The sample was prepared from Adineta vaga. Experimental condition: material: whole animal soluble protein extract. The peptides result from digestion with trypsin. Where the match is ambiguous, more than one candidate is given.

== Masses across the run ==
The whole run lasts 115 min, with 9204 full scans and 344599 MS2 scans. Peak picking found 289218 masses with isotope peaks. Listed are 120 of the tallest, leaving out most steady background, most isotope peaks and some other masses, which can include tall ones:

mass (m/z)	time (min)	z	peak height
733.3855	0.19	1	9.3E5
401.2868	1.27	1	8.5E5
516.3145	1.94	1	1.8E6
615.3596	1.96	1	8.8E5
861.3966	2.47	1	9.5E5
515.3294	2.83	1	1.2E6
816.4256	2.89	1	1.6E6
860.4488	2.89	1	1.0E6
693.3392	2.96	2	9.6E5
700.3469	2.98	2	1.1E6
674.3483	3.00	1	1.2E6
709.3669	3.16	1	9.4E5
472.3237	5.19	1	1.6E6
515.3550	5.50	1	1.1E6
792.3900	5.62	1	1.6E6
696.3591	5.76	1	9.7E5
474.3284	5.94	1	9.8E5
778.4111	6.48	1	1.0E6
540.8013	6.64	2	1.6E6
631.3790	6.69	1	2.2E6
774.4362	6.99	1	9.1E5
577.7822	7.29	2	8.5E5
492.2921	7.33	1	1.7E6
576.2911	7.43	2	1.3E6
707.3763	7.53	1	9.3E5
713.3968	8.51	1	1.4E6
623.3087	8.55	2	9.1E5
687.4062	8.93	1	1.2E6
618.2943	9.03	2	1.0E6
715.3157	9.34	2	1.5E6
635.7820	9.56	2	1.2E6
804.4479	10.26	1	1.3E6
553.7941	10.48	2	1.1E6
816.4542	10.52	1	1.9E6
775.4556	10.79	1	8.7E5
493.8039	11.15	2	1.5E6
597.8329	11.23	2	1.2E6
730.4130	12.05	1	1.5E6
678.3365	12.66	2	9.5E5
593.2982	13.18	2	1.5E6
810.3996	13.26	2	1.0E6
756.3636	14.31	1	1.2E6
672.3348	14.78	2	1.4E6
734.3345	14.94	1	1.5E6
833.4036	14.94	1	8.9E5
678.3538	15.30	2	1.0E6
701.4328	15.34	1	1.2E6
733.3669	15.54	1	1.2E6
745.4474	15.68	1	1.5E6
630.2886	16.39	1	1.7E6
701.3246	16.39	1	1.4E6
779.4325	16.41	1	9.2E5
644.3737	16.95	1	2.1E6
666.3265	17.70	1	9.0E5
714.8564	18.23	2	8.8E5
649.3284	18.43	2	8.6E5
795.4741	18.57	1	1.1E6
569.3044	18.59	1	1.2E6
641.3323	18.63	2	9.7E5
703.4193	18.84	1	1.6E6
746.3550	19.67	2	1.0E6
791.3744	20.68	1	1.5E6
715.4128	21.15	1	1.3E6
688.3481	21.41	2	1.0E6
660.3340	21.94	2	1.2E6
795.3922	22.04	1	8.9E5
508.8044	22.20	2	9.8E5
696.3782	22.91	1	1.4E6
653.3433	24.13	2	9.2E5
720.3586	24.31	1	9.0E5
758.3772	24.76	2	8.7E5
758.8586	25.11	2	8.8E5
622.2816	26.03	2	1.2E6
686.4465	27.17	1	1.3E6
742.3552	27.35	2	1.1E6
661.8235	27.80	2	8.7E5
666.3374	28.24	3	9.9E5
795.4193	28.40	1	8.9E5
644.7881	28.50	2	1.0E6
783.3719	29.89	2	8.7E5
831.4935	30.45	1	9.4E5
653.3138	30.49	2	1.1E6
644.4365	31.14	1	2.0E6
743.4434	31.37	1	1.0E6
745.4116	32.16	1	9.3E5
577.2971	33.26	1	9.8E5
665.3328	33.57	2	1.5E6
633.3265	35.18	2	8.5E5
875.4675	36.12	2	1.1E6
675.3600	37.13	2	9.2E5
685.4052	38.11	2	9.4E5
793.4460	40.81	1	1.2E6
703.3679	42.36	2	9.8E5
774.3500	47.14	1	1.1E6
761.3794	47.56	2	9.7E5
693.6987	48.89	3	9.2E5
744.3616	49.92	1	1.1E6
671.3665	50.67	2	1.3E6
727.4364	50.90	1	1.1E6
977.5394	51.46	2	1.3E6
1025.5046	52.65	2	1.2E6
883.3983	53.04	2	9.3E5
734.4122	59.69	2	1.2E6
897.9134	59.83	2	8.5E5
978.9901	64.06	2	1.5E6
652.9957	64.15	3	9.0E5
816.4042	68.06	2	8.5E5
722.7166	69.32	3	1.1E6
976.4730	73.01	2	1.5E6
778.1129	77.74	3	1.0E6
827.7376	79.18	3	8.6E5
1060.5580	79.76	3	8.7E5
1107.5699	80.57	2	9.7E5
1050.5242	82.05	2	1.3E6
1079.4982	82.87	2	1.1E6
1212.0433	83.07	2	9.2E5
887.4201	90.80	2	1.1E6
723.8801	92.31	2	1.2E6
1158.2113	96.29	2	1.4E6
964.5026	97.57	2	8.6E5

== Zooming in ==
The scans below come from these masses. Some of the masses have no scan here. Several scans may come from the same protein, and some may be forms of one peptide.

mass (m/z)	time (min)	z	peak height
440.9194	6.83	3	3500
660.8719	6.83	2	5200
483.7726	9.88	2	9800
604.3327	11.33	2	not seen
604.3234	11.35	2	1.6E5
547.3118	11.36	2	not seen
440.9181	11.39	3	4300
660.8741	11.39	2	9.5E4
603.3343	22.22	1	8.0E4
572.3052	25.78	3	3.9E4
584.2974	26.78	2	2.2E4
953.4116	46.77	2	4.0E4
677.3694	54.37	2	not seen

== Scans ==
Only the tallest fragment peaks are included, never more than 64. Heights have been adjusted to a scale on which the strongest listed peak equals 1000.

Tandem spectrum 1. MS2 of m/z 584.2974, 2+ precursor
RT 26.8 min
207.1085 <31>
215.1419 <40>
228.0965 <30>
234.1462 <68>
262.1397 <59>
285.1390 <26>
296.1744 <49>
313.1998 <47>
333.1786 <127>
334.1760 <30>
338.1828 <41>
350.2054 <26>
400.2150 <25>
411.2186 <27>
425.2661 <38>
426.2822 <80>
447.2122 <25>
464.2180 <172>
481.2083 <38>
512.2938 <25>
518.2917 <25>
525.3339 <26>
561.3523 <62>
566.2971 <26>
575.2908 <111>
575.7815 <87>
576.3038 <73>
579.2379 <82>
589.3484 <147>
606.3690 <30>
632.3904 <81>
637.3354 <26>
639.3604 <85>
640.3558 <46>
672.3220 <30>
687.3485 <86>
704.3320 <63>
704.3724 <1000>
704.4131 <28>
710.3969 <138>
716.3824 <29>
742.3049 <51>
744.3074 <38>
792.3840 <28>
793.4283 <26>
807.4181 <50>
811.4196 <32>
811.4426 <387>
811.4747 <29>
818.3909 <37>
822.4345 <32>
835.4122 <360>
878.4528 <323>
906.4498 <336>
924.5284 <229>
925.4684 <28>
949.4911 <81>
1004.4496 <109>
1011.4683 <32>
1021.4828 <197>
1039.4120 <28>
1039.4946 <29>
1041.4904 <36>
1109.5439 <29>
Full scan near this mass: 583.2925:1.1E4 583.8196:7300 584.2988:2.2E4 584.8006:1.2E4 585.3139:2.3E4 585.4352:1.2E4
Labelled peaks: y2 at 262.1397, b3-NH3 at 296.1744, b3 at 313.1998, y3 at 333.1786, b4 at 426.2822, y4 at 464.2180, a5 at 561.3523, precursor-H2O++ at 575.2908, precursor-NH3++ at 575.7815, y5 at 579.2379, b5 at 589.3484, b6-NH3 at 687.3485, b6 at 704.3724, y6 at 742.3049, a7 at 807.4181, b7-NH3 at 818.3909, b7 at 835.4122, a8 at 878.4528, b8 at 906.4498, b9-NH3 at 1004.4496, y9 at 1011.4683, b9 at 1021.4828
Assignment: RGVLYDMADK
Probability correct: 0.99
Other contenders: none in contention
From: PUM-HD domain-containing protein (EDS130_LOCUS1673, A0A813NQU9, Adineta ricciae)

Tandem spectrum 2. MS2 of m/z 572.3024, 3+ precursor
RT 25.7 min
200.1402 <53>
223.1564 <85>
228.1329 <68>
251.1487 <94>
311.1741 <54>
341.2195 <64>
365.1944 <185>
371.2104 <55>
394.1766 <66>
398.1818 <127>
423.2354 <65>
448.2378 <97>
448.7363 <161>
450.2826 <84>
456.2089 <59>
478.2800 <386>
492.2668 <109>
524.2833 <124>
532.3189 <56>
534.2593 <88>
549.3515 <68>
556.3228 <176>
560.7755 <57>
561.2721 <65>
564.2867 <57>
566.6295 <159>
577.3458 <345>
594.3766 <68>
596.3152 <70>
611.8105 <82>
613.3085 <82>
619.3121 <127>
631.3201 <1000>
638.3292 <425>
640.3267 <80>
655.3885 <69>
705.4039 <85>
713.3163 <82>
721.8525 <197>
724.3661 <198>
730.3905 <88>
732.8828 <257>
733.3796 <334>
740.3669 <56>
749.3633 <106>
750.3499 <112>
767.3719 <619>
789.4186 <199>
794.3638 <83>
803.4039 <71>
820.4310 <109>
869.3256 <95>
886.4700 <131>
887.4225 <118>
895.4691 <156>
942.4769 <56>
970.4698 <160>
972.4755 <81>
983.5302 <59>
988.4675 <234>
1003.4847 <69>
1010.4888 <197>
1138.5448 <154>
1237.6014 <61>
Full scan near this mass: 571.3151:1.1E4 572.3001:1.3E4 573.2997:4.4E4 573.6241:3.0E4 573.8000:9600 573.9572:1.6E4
Labelled peaks: int IN-CO at 200.1402, a2 at 223.1564, int IN at 228.1329, b2 at 251.1487, int INI at 341.2195, b3 at 365.1944, y3 at 423.2354, y7++ at 448.2378, a4 at 450.2826, b4 at 478.2800, y4 at 524.2833, a5 at 549.3515, y9-H2O++ at 560.7755, y9-NH3++ at 561.2721, precursor-NH3+++ at 566.6295, b5 at 577.3458, b10++ at 596.3152, y10++ at 619.3121, y5 at 638.3292, b6 at 705.4039, y12-NH3++ at 724.3661, y12++ at 732.8828, y12++ isotope at 733.3796, y6-H2O at 749.3633, y6-NH3 at 750.3499, y6 at 767.3719, y13++ at 789.4186, b7-NH3 at 803.4039, b7 at 820.4310, y7 at 895.4691, y8 at 1010.4888, y9 at 1138.5448, y10 at 1237.6014
Assignment: HINIVQDKENTTFR
Probability correct: 0.99
Other contenders: none in contention
From: PUM-HD domain-containing protein (EDS130_LOCUS1673, A0A813NQU9, Adineta ricciae)

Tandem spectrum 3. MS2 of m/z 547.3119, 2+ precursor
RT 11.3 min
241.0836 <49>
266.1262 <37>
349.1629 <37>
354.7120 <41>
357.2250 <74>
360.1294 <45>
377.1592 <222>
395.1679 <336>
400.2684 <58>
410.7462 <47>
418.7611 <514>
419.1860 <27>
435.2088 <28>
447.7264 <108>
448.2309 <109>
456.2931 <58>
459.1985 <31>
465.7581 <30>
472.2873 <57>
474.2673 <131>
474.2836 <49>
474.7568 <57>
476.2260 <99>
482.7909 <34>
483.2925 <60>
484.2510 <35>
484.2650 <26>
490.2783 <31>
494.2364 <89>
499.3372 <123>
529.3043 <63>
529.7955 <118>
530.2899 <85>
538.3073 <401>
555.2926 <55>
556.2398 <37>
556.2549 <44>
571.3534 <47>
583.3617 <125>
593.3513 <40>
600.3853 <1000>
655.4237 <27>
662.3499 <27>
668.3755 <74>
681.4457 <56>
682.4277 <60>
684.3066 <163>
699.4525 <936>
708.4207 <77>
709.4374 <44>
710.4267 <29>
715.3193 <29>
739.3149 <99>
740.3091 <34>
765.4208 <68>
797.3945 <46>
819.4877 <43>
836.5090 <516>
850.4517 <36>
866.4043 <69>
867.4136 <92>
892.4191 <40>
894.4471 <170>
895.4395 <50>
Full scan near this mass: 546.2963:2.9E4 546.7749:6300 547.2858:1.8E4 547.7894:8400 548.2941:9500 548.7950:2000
Labelled peaks: b2-NH3 at 241.0836, int QH at 266.1262, int TVR at 357.2250, b3-H2O at 377.1592, b3 at 395.1679, y3 at 400.2684, y7++ at 418.7611, int VTVR at 456.2931, b4-H2O at 476.2260, y8++ at 482.7909, b4 at 494.2364, y4 at 499.3372, precursor-H2O++ at 538.3073, y5-NH3 at 583.3617, y5 at 600.3853, y6-H2O at 681.4457, y6-NH3 at 682.4277, y6 at 699.4525, y7-NH3 at 819.4877, y7 at 836.5090, b7 at 850.4517
Assignment: EQHVTVRPK
Probability correct: 0.99
Other contenders: none in contention
From: Cystatin domain-containing protein (EDS130_LOCUS1144, A0A813S7W8, Adineta ricciae)

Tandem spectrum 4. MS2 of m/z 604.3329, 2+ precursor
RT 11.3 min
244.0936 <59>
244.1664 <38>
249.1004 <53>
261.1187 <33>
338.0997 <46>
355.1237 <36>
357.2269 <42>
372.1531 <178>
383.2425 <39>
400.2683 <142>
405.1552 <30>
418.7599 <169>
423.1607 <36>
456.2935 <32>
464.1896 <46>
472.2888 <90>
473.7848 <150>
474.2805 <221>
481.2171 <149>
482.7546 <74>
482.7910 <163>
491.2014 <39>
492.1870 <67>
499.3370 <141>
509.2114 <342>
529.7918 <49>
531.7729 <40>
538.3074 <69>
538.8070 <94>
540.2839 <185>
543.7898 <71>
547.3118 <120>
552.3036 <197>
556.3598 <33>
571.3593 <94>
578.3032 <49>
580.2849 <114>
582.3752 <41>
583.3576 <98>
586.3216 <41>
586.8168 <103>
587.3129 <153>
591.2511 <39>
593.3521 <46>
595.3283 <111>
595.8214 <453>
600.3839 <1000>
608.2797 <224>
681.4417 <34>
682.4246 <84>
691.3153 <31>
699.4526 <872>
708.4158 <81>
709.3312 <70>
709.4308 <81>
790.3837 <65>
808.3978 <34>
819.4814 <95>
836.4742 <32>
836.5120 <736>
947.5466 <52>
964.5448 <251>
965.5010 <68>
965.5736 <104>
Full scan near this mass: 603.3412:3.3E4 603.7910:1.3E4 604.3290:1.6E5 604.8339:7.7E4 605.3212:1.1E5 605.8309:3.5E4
Relative to scan 3, the neutral mass is about 114.04 Da heavier. The peaks in common include scan 3's y3, y4, y5, y6, y7, y7++ and y8++. Moved by the same mass: that scan's b3 to 509.2114 (b4 here), b4 to 608.2797 (b5 here).
Labelled peaks: b2 at 244.0936, y2 at 244.1664, b3-NH3 at 355.1237, int TVR at 357.2269, b3 at 372.1531, y3-NH3 at 383.2425, y3 at 400.2683, y7++ at 418.7599, int VTVR at 456.2935, y8-H2O++ at 473.7848, y8-NH3++ at 474.2805, a4 at 481.2171, b8++ at 482.7546, y8++ at 482.7910, b4-H2O at 491.2014, b4-NH3 at 492.1870, y4 at 499.3370, b4 at 509.2114, y9-H2O++ at 538.3074, y9++ at 547.3118, a5 at 580.2849, y5-H2O at 582.3752, y5-NH3 at 583.3576, b5-NH3 at 591.2511, precursor-H2O++ at 595.3283, precursor-NH3++ at 595.8214, y5 at 600.3839, b5 at 608.2797, y6-H2O at 681.4417, y6-NH3 at 682.4246, b6-H2O at 691.3153, y6 at 699.4526, b6 at 709.3312, b7-H2O at 790.3837, b7 at 808.3978, y7-NH3 at 819.4814, y7 at 836.5120, y8-NH3 at 947.5466
Assignment: NEQHVTVRPK
Probability correct: 0.99
Other contenders: none in contention
From: Cystatin domain-containing protein (EDS130_LOCUS1144, A0A813S7W8, Adineta ricciae)

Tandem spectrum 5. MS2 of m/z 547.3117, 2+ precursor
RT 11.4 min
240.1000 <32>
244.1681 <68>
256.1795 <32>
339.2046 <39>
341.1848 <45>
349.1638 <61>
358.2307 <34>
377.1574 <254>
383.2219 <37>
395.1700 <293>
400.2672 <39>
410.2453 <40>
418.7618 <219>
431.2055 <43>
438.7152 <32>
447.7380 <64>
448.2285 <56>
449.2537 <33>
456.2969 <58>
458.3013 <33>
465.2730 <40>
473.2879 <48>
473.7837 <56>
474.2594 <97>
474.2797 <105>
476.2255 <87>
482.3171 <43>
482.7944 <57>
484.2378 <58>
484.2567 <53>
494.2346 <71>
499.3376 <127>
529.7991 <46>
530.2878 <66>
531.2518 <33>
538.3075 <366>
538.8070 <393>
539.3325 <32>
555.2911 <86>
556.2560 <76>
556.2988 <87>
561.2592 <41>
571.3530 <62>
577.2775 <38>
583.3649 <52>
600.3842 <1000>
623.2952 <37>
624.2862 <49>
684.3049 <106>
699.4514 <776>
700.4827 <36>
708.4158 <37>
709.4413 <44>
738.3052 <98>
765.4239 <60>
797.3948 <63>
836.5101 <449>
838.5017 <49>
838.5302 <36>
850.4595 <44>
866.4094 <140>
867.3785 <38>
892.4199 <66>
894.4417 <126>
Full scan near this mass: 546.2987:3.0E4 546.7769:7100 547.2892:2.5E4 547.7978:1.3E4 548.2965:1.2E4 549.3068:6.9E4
The same precursor as scan 3 and at about the same time. Recurring here: scan 3's b7, y3, y4, y5, y6, y7, y7++ and y8++.
Labelled peaks: b2-H2O at 240.1000, y2 at 244.1681, int VR at 256.1795, b3-H2O at 377.1574, b3 at 395.1700, y3 at 400.2672, y7-NH3++ at 410.2453, y7++ at 418.7618, int VTVR at 456.2969, y8-H2O++ at 473.7837, b8++ at 474.2594, y8-NH3++ at 474.2797, b4-H2O at 476.2255, y4-NH3 at 482.3171, y8++ at 482.7944, b4 at 494.2346, y4 at 499.3376, precursor-H2O++ at 538.3075, precursor-NH3++ at 538.8070, b5-H2O at 577.2775, y5-NH3 at 583.3649, y5 at 600.3842, y6 at 699.4514, y7 at 836.5101, b7 at 850.4595
Assignment: EQHVTVRPK
Probability correct: 0.99
Other contenders: none in contention
From: Cystatin domain-containing protein (EDS130_LOCUS1144, A0A813S7W8, Adineta ricciae)

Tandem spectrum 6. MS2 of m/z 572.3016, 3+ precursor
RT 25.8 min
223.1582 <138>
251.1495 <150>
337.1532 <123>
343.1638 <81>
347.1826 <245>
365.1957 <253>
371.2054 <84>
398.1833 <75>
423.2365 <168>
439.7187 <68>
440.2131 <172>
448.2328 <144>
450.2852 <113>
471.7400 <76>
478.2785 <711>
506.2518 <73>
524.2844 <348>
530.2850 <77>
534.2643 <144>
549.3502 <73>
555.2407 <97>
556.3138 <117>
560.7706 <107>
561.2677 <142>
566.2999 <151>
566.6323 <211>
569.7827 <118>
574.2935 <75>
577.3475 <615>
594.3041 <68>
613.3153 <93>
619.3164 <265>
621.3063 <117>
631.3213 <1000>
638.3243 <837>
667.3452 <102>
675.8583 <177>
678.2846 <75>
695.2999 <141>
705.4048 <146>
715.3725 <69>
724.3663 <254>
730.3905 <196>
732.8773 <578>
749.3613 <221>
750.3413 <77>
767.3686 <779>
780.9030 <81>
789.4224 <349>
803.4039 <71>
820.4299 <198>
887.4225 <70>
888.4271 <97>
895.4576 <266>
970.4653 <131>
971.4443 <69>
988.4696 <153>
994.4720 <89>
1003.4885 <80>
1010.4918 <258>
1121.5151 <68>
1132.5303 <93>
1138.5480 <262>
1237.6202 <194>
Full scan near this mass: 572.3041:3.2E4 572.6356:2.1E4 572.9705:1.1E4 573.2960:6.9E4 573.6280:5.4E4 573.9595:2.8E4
The same precursor as scan 2 and at about the same time. Shared peaks include scan 2's y7, y7++, y8, y9, y10, y10++, y12++ and y13++.
Labelled peaks: a2 at 223.1582, b2 at 251.1495, int VQD at 343.1638, b3-H2O at 347.1826, b3 at 365.1957, y3 at 423.2365, y7-NH3++ at 439.7187, y7++ at 448.2328, a4 at 450.2852, b4 at 478.2785, y4 at 524.2844, b9-H2O++ at 530.2850, a5 at 549.3502, y9-H2O++ at 560.7706, y9-NH3++ at 561.2677, precursor-H2O+++ at 566.2999, precursor-NH3+++ at 566.6323, y9++ at 569.7827, b5 at 577.3475, y10++ at 619.3164, y5-NH3 at 621.3063, y5 at 638.3243, y11-NH3++ at 667.3452, y11++ at 675.8583, b6 at 705.4048, y12-NH3++ at 724.3663, y12++ at 732.8773, y6-H2O at 749.3613, y6-NH3 at 750.3413, y6 at 767.3686, y13-NH3++ at 780.9030, y13++ at 789.4224, b7-NH3 at 803.4039, b7 at 820.4299, y7 at 895.4576, y8 at 1010.4918, y9-NH3 at 1121.5151, y9 at 1138.5480, y10 at 1237.6202
Assignment: HINIVQDKENTTFR
Probability correct: 0.99
Other contenders: none in contention
From: PUM-HD domain-containing protein (EDS130_LOCUS1673, A0A813NQU9, Adineta ricciae)

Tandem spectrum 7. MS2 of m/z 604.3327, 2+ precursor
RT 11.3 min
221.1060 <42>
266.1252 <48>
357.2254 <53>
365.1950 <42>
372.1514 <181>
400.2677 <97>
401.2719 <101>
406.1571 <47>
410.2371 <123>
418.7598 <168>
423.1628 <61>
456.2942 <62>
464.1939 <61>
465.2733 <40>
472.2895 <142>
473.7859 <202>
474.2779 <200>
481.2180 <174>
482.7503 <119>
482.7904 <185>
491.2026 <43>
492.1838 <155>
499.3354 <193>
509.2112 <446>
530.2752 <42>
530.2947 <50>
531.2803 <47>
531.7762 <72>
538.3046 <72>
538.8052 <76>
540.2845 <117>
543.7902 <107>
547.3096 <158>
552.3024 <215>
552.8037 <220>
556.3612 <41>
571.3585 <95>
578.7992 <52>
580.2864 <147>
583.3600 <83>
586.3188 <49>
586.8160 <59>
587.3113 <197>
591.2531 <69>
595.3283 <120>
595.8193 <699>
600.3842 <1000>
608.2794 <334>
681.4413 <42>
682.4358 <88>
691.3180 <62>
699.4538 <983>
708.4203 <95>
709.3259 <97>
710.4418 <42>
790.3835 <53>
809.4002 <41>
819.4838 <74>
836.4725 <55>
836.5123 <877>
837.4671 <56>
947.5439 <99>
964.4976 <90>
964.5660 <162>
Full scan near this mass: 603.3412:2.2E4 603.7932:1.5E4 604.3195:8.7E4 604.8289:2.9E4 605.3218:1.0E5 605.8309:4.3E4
Same precursor as scan 4 and at about the same time. The peaks in common include scan 4's y3, y4, y5, y6, y7, y7++, y8++ and y9++.
Labelled peaks: int QH at 266.1252, int TVR at 357.2254, int QHV at 365.1950, b3 at 372.1514, y3 at 400.2677, y7++ at 418.7598, int VTVR at 456.2942, y8-H2O++ at 473.7859, y8-NH3++ at 474.2779, a4 at 481.2180, b8++ at 482.7503, y8++ at 482.7904, b4-H2O at 491.2026, b4-NH3 at 492.1838, y4 at 499.3354, b4 at 509.2112, b9++ at 531.2803, y9-H2O++ at 538.3046, y9-H2O++ isotope at 538.8052, y9++ at 547.3096, a5 at 580.2864, y5-NH3 at 583.3600, b5-NH3 at 591.2531, precursor-H2O++ at 595.3283, precursor-NH3++ at 595.8193, y5 at 600.3842, b5 at 608.2794, y6-H2O at 681.4413, b6-H2O at 691.3180, y6 at 699.4538, b6 at 709.3259, b7-H2O at 790.3835, y7-NH3 at 819.4838, y7 at 836.5123, y8-NH3 at 947.5439, b8 at 964.4976, y8 at 964.5660
Assignment: NEQHVTVRPK
Probability correct: 0.99
Other contenders: none in contention
From: Cystatin domain-containing protein (EDS130_LOCUS1144, A0A813S7W8, Adineta ricciae)

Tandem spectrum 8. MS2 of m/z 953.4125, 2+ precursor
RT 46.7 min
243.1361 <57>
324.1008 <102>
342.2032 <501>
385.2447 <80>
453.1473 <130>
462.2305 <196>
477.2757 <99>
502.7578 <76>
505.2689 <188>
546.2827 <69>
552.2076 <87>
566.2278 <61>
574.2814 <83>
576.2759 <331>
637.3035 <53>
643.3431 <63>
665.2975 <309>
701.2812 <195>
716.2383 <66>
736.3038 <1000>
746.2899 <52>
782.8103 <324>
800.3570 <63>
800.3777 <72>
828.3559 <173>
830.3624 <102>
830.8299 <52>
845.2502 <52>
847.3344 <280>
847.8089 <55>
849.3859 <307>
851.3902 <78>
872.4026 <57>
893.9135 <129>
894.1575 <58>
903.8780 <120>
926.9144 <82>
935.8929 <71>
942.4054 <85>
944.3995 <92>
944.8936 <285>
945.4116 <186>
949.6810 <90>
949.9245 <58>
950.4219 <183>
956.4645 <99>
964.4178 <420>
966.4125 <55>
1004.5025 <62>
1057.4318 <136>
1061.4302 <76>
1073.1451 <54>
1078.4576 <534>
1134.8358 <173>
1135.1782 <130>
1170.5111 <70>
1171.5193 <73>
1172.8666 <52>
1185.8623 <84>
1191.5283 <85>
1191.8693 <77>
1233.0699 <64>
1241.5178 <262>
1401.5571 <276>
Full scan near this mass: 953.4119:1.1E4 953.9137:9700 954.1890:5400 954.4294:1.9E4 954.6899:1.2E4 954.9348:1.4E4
Labelled peaks: int LE at 243.1361, int YC(+57.02) at 324.1008, b3 at 342.2032, int EYC(+57.02) at 453.1473, y4 at 462.2305, b4 at 505.2689, int LEYC(+57.02) at 566.2278, y5 at 576.2759, a5 at 637.3035, b5 at 665.2975, y11++ at 701.2812, y6 at 736.3038, y12++ at 782.8103, b6 at 828.3559, y13++ at 847.3344, y7 at 849.3859, y14++ at 903.8780, b7 at 942.4054, precursor-H2O++ at 944.3995, precursor-NH3++ at 944.8936, y8 at 964.4178, b8 at 1057.4318, y9-NH3 at 1061.4302, y9 at 1078.4576, b9 at 1170.5111, b9 isotope at 1171.5193, y10 at 1241.5178, y11 at 1401.5571
Assignment: VLEYC(+57.02)YNDIC(+57.02)NSAER
Probability correct: 0.99
Other contenders: none in contention
From: a variant or close relative of PUM-HD domain-containing protein (EDS130_LOCUS1673, A0A813NQU9, Adineta ricciae)

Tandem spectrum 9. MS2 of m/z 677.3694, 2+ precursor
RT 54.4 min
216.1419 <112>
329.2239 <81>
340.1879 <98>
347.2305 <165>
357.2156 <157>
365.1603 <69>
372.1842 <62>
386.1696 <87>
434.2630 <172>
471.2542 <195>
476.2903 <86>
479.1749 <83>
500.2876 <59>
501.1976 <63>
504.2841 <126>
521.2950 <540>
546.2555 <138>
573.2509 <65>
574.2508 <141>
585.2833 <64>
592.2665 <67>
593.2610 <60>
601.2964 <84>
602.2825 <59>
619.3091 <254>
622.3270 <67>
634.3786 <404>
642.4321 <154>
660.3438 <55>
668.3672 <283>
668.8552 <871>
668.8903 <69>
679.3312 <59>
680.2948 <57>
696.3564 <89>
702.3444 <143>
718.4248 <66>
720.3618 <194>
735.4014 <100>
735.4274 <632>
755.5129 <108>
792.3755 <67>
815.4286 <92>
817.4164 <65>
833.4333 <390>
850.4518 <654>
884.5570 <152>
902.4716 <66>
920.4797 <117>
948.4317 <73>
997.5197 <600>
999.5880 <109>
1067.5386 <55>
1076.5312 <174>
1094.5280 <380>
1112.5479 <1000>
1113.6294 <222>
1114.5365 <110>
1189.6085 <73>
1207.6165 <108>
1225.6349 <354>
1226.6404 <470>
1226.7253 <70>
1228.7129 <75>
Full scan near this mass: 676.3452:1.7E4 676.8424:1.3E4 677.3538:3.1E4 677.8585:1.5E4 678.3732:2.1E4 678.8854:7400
Labelled peaks: no assignments
Assignment: none found

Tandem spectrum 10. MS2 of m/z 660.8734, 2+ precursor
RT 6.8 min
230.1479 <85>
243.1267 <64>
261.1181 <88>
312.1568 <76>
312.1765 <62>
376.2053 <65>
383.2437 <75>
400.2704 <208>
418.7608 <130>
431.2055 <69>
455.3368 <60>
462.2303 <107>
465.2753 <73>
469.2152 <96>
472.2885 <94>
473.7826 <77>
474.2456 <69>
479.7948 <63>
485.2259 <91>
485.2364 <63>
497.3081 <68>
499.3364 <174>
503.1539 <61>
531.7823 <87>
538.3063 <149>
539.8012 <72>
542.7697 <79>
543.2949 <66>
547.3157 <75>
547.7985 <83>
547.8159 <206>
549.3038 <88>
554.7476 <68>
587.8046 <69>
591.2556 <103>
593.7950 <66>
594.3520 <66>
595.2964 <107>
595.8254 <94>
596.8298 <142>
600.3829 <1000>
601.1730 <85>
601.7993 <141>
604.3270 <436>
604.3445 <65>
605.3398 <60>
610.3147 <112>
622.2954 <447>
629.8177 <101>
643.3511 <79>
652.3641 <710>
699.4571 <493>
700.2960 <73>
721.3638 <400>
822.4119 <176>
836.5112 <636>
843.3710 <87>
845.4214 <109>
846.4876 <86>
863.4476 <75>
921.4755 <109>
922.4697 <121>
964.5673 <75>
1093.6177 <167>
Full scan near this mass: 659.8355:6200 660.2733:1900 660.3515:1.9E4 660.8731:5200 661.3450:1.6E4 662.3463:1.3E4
Compared with scan 4, the neutral mass is about 113.08 Da heavier. The peaks in common include scan 4's y3, y4, y5, y6, y7, y7++ and y9++. Moved by the same mass: scan 4's b3 to 485.2364 (b4 here), b4 to 622.2954 (b5 here), b5 to 721.3638 (b6 here), b6 to 822.4119 (b7 here), b7 to 921.4755 (b8 here).
Labelled peaks: y3-NH3 at 383.2437, y3 at 400.2704, y7++ at 418.7608, y8-H2O++ at 473.7826, b4 at 485.2364, y4 at 499.3364, y9-H2O++ at 538.3063, y9++ at 547.3157, y10-NH3++ at 595.8254, y5 at 600.3829, y10++ at 604.3270, b5 at 622.2954, precursor-NH3++ at 652.3641, y6 at 699.4571, b6 at 721.3638, b7 at 822.4119, y7 at 836.5112, b8 at 921.4755, y8 at 964.5673, y9 at 1093.6177
Assignment: LNEQHVTVRPK
Probability correct: 0.98
Other contenders: none in contention
From: Cystatin domain-containing protein (EDS130_LOCUS1144, A0A813S7W8, Adineta ricciae)

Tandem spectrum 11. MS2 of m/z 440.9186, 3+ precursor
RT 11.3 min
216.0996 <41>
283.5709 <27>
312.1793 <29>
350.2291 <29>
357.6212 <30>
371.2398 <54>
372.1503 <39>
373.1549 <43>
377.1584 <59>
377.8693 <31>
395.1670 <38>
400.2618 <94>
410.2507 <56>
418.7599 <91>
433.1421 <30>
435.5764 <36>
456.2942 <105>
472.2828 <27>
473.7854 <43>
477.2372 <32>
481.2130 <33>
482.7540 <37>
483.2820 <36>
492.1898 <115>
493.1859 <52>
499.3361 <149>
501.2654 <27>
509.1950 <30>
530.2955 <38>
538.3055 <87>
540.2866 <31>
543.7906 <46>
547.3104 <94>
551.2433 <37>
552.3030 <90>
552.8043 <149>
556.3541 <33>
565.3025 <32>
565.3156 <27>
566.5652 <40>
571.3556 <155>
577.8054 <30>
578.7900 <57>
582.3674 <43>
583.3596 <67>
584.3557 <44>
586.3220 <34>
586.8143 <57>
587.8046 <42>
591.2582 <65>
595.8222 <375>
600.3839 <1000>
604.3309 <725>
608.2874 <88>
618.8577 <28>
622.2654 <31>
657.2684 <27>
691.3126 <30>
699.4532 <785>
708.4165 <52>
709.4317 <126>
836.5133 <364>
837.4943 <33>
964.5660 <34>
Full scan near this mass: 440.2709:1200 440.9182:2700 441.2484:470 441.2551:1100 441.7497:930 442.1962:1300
Same neutral mass as scan 10, in a different charge state, but 5 min later. The peaks in common include that scan's y4, y5, y6, y7, y7++, y8, y9++ and y10++.
Labelled peaks: y6++ at 350.2291, int NEQ at 372.1503, int EQH-H2O at 377.1584, int EQH at 395.1670, y7-NH3++ at 410.2507, y7++ at 418.7599, int VTVR at 456.2942, y8-H2O++ at 473.7854, y4 at 499.3361, y9-H2O++ at 538.3055, y9++ at 547.3104, y5-H2O at 582.3674, y5-NH3 at 583.3596, y10-NH3++ at 595.8222, y5 at 600.3839, y10++ at 604.3309, y6 at 699.4532, y7 at 836.5133, y8 at 964.5660
Assignment: LNEQHVTVRPK
Probability correct: 0.99
Other contenders: none in contention
From: Cystatin domain-containing protein (EDS130_LOCUS1144, A0A813S7W8, Adineta ricciae)

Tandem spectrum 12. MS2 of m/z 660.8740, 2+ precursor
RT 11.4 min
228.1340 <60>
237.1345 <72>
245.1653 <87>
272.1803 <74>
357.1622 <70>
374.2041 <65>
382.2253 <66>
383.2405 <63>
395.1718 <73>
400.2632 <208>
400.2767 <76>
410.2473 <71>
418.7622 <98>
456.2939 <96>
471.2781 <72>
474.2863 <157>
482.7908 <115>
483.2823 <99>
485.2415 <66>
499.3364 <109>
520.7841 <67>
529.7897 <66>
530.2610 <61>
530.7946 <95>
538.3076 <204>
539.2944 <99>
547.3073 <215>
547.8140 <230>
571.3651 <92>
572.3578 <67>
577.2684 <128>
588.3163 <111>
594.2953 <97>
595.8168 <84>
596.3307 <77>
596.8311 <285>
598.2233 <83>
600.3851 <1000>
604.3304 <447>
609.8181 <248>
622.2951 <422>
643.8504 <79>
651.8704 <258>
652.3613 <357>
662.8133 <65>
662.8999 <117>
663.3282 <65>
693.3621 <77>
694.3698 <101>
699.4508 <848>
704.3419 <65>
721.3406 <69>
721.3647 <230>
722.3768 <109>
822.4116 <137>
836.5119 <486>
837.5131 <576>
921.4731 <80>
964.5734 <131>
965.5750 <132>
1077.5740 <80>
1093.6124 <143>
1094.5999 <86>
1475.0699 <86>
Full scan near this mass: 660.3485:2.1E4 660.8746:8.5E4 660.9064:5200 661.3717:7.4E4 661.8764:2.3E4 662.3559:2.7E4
The same neutral mass as scan 11, at another charge and at about the same time. Recurring here: scan 11's y4, y5, y6, y7, y7++, y8, y9++ and y10++.
Labelled peaks: b2 at 228.1340, int HV at 237.1345, y3-NH3 at 383.2405, y3 at 400.2632, y7-NH3++ at 410.2473, y7++ at 418.7622, int VTVR at 456.2939, y8++ at 482.7908, b4 at 485.2415, y4 at 499.3364, y9-H2O++ at 538.3076, b9++ at 539.2944, y9++ at 547.3073, y9++ isotope at 547.8140, y10-NH3++ at 595.8168, y5 at 600.3851, y10++ at 604.3304, b5 at 622.2951, precursor-H2O++ at 651.8704, precursor-NH3++ at 652.3613, y6 at 699.4508, b6-NH3 at 704.3419, b6 at 721.3647, b7 at 822.4116, y7 at 836.5119, b8 at 921.4731, y8 at 964.5734, y8 isotope at 965.5750, b9 at 1077.5740, y9 at 1093.6124
Assignment: LNEQHVTVRPK
Probability correct: 0.99
Other contenders: none in contention
From: Cystatin domain-containing protein (EDS130_LOCUS1144, A0A813S7W8, Adineta ricciae)

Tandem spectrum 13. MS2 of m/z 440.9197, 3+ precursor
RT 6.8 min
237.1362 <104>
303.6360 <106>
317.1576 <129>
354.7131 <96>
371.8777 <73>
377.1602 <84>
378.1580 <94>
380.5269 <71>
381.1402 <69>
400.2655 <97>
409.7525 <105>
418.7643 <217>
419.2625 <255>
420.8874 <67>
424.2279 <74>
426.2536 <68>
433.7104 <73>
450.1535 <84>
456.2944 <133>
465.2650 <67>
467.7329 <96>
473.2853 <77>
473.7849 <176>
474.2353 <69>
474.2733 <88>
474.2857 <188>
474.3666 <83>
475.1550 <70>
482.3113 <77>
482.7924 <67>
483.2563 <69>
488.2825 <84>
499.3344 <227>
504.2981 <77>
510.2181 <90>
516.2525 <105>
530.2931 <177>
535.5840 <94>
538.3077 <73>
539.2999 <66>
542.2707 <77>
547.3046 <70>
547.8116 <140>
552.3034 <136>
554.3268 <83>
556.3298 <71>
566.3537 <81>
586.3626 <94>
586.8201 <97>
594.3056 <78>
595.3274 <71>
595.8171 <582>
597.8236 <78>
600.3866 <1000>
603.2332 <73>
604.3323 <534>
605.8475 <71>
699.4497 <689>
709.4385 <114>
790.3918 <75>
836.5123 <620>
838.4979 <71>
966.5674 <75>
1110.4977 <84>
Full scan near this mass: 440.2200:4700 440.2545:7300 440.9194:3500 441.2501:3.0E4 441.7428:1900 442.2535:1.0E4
Same precursor as scan 11, but 5 min earlier. Shared peaks include that scan's y4, y5, y6, y7, y7++, y9++ and y10++.
Labelled peaks: int HV at 237.1362, y3 at 400.2655, y7-H2O++ at 409.7525, y7++ at 418.7643, int VTVR at 456.2944, y8-H2O++ at 473.7849, y8-NH3++ at 474.2733, y8-H2O++ isotope at 474.2857, y4-NH3 at 482.3113, y8++ at 482.7924, y4 at 499.3344, b9-H2O++ at 530.2931, y9-H2O++ at 538.3077, b9++ at 539.2999, y9++ at 547.3046, y10-H2O++ at 595.3274, y10-NH3++ at 595.8171, y5 at 600.3866, y10++ at 604.3323, y6 at 699.4497, y7 at 836.5123
Assignment: LNEQHVTVRPK
Probability correct: 0.99
Other contenders: none in contention
From: Cystatin domain-containing protein (EDS130_LOCUS1144, A0A813S7W8, Adineta ricciae)

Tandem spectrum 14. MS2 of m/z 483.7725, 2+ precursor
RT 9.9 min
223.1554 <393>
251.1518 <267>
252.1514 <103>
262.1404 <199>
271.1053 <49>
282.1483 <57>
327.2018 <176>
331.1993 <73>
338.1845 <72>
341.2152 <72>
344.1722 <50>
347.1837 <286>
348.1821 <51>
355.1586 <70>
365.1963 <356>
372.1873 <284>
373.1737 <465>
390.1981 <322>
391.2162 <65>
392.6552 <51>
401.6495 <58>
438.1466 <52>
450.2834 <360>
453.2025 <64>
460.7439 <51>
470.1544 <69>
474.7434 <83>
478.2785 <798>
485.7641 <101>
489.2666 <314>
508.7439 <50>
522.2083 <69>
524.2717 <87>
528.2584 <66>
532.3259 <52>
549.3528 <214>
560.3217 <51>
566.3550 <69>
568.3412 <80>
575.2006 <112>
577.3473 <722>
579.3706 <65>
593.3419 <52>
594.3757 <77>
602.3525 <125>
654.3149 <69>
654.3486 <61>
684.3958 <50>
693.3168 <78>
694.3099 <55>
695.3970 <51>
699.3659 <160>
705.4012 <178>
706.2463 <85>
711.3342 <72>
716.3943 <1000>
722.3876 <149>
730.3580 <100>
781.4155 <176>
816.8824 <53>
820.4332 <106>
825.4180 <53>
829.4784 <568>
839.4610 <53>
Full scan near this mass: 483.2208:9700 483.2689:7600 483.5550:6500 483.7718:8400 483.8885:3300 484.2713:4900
Against scan 6, this peptide measures about 748.35 Da lighter. The peaks in common include scan 6's b2, b3, b4, b5, b6 and b7. Shifted by that mass: scan 6's y8 to 262.1404 (y2 here), y9 to 390.1981 (y3 here), y10 to 489.2666 (y4 here).
Labelled peaks: a2 at 223.1554, b2 at 251.1518, y2 at 262.1404, int NIV at 327.2018, b3-H2O at 347.1837, b3 at 365.1963, y3-H2O at 372.1873, y3-NH3 at 373.1737, y3 at 390.1981, a4 at 450.2834, b4 at 478.2785, y4 at 489.2666, a5 at 549.3528, b5-NH3 at 560.3217, b5 at 577.3473, y5 at 602.3525, y6-NH3 at 699.3659, b6 at 705.4012, y6 at 716.3943, b7 at 820.4332, y7 at 829.4784
Assignment: HINIVQDK
Probability correct: 0.99
Other contenders: none in contention
From: PUM-HD domain-containing protein (EDS130_LOCUS1673, A0A813NQU9, Adineta ricciae)

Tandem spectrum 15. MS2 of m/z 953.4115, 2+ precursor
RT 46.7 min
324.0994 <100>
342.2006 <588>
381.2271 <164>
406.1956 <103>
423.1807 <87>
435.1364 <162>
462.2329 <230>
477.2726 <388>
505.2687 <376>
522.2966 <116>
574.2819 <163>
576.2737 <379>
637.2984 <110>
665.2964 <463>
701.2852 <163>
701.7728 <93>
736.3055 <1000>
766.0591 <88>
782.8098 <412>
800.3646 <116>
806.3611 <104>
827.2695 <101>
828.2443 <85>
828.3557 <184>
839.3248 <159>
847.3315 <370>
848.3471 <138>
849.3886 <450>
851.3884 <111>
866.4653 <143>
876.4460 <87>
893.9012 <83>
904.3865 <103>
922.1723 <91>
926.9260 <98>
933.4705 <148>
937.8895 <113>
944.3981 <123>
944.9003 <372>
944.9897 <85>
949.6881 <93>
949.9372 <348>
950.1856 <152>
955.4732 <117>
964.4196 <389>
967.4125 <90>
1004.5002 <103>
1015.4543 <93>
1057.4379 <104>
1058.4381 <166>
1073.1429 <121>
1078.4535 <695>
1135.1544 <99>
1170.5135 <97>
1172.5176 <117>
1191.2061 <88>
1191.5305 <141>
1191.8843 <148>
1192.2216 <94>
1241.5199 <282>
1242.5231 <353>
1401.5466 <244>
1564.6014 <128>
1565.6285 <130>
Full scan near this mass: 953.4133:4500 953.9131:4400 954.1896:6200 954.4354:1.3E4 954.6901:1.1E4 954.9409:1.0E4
Same precursor as scan 8 and at about the same time. Recurring here: scan 8's y7, y8, y9, y10, y11, y11++, y12++ and y13++.
Labelled peaks: int YC(+57.02) at 324.0994, b3 at 342.2006, int LEY at 406.1956, y4 at 462.2329, a4 at 477.2726, b4 at 505.2687, y5 at 576.2737, a5 at 637.2984, b5 at 665.2964, y11++ at 701.2852, y6 at 736.3055, y12++ at 782.8098, a6 at 800.3646, b6 at 828.3557, y13++ at 847.3315, y7 at 849.3886, precursor-H2O++ at 944.3981, precursor-NH3++ at 944.9003, y8 at 964.4196, b8 at 1057.4379, y9 at 1078.4535, b9 at 1170.5135, y10 at 1241.5199, y10 isotope at 1242.5231, y11 at 1401.5466, y12 at 1564.6014
Assignment: VLEYC(+57.02)YNDIC(+57.02)NSAER
Probability correct: 0.99
Other contenders: none in contention
From: a variant or close relative of PUM-HD domain-containing protein (EDS130_LOCUS1673, A0A813NQU9, Adineta ricciae)

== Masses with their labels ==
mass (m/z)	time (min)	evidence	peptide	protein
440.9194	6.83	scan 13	LNEQHVTVRPK	Cystatin domain-containing protein (A0A813S7W8)
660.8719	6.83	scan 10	LNEQHVTVRPK	Cystatin domain-containing protein (A0A813S7W8)
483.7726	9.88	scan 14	HINIVQDK	PUM-HD domain-containing protein (A0A813NQU9)
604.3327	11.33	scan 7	NEQHVTVRPK	Cystatin domain-containing protein (A0A813S7W8)
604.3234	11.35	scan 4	NEQHVTVRPK	Cystatin domain-containing protein (A0A813S7W8)
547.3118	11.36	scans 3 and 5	EQHVTVRPK	Cystatin domain-containing protein (A0A813S7W8)
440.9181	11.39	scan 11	LNEQHVTVRPK	Cystatin domain-containing protein (A0A813S7W8)
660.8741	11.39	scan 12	LNEQHVTVRPK	Cystatin domain-containing protein (A0A813S7W8)
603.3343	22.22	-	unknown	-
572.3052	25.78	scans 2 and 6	HINIVQDKENTTFR	PUM-HD domain-containing protein (A0A813NQU9)
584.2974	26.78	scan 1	RGVLYDMADK	PUM-HD domain-containing protein (A0A813NQU9)
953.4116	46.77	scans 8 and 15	VLEYC(+57.02)YNDIC(+57.02)NSAER	a variant or close relative of PUM-HD domain-containing protein (A0A813NQU9)
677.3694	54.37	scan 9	unknown	-

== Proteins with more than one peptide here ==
- Scans 1, 2, 6, 8, 14 and 15: 4 peptides of PUM-HD domain-containing protein (EDS130_LOCUS1673, A0A813NQU9, Adineta ricciae) or of its close relatives.
- Scans 3, 4, 5, 7, 10, 11, 12 and 13: 3 peptides of Cystatin domain-containing protein (EDS130_LOCUS1144, A0A813S7W8, Adineta ricciae). These scans cover residues 131-141 of its 150 residues.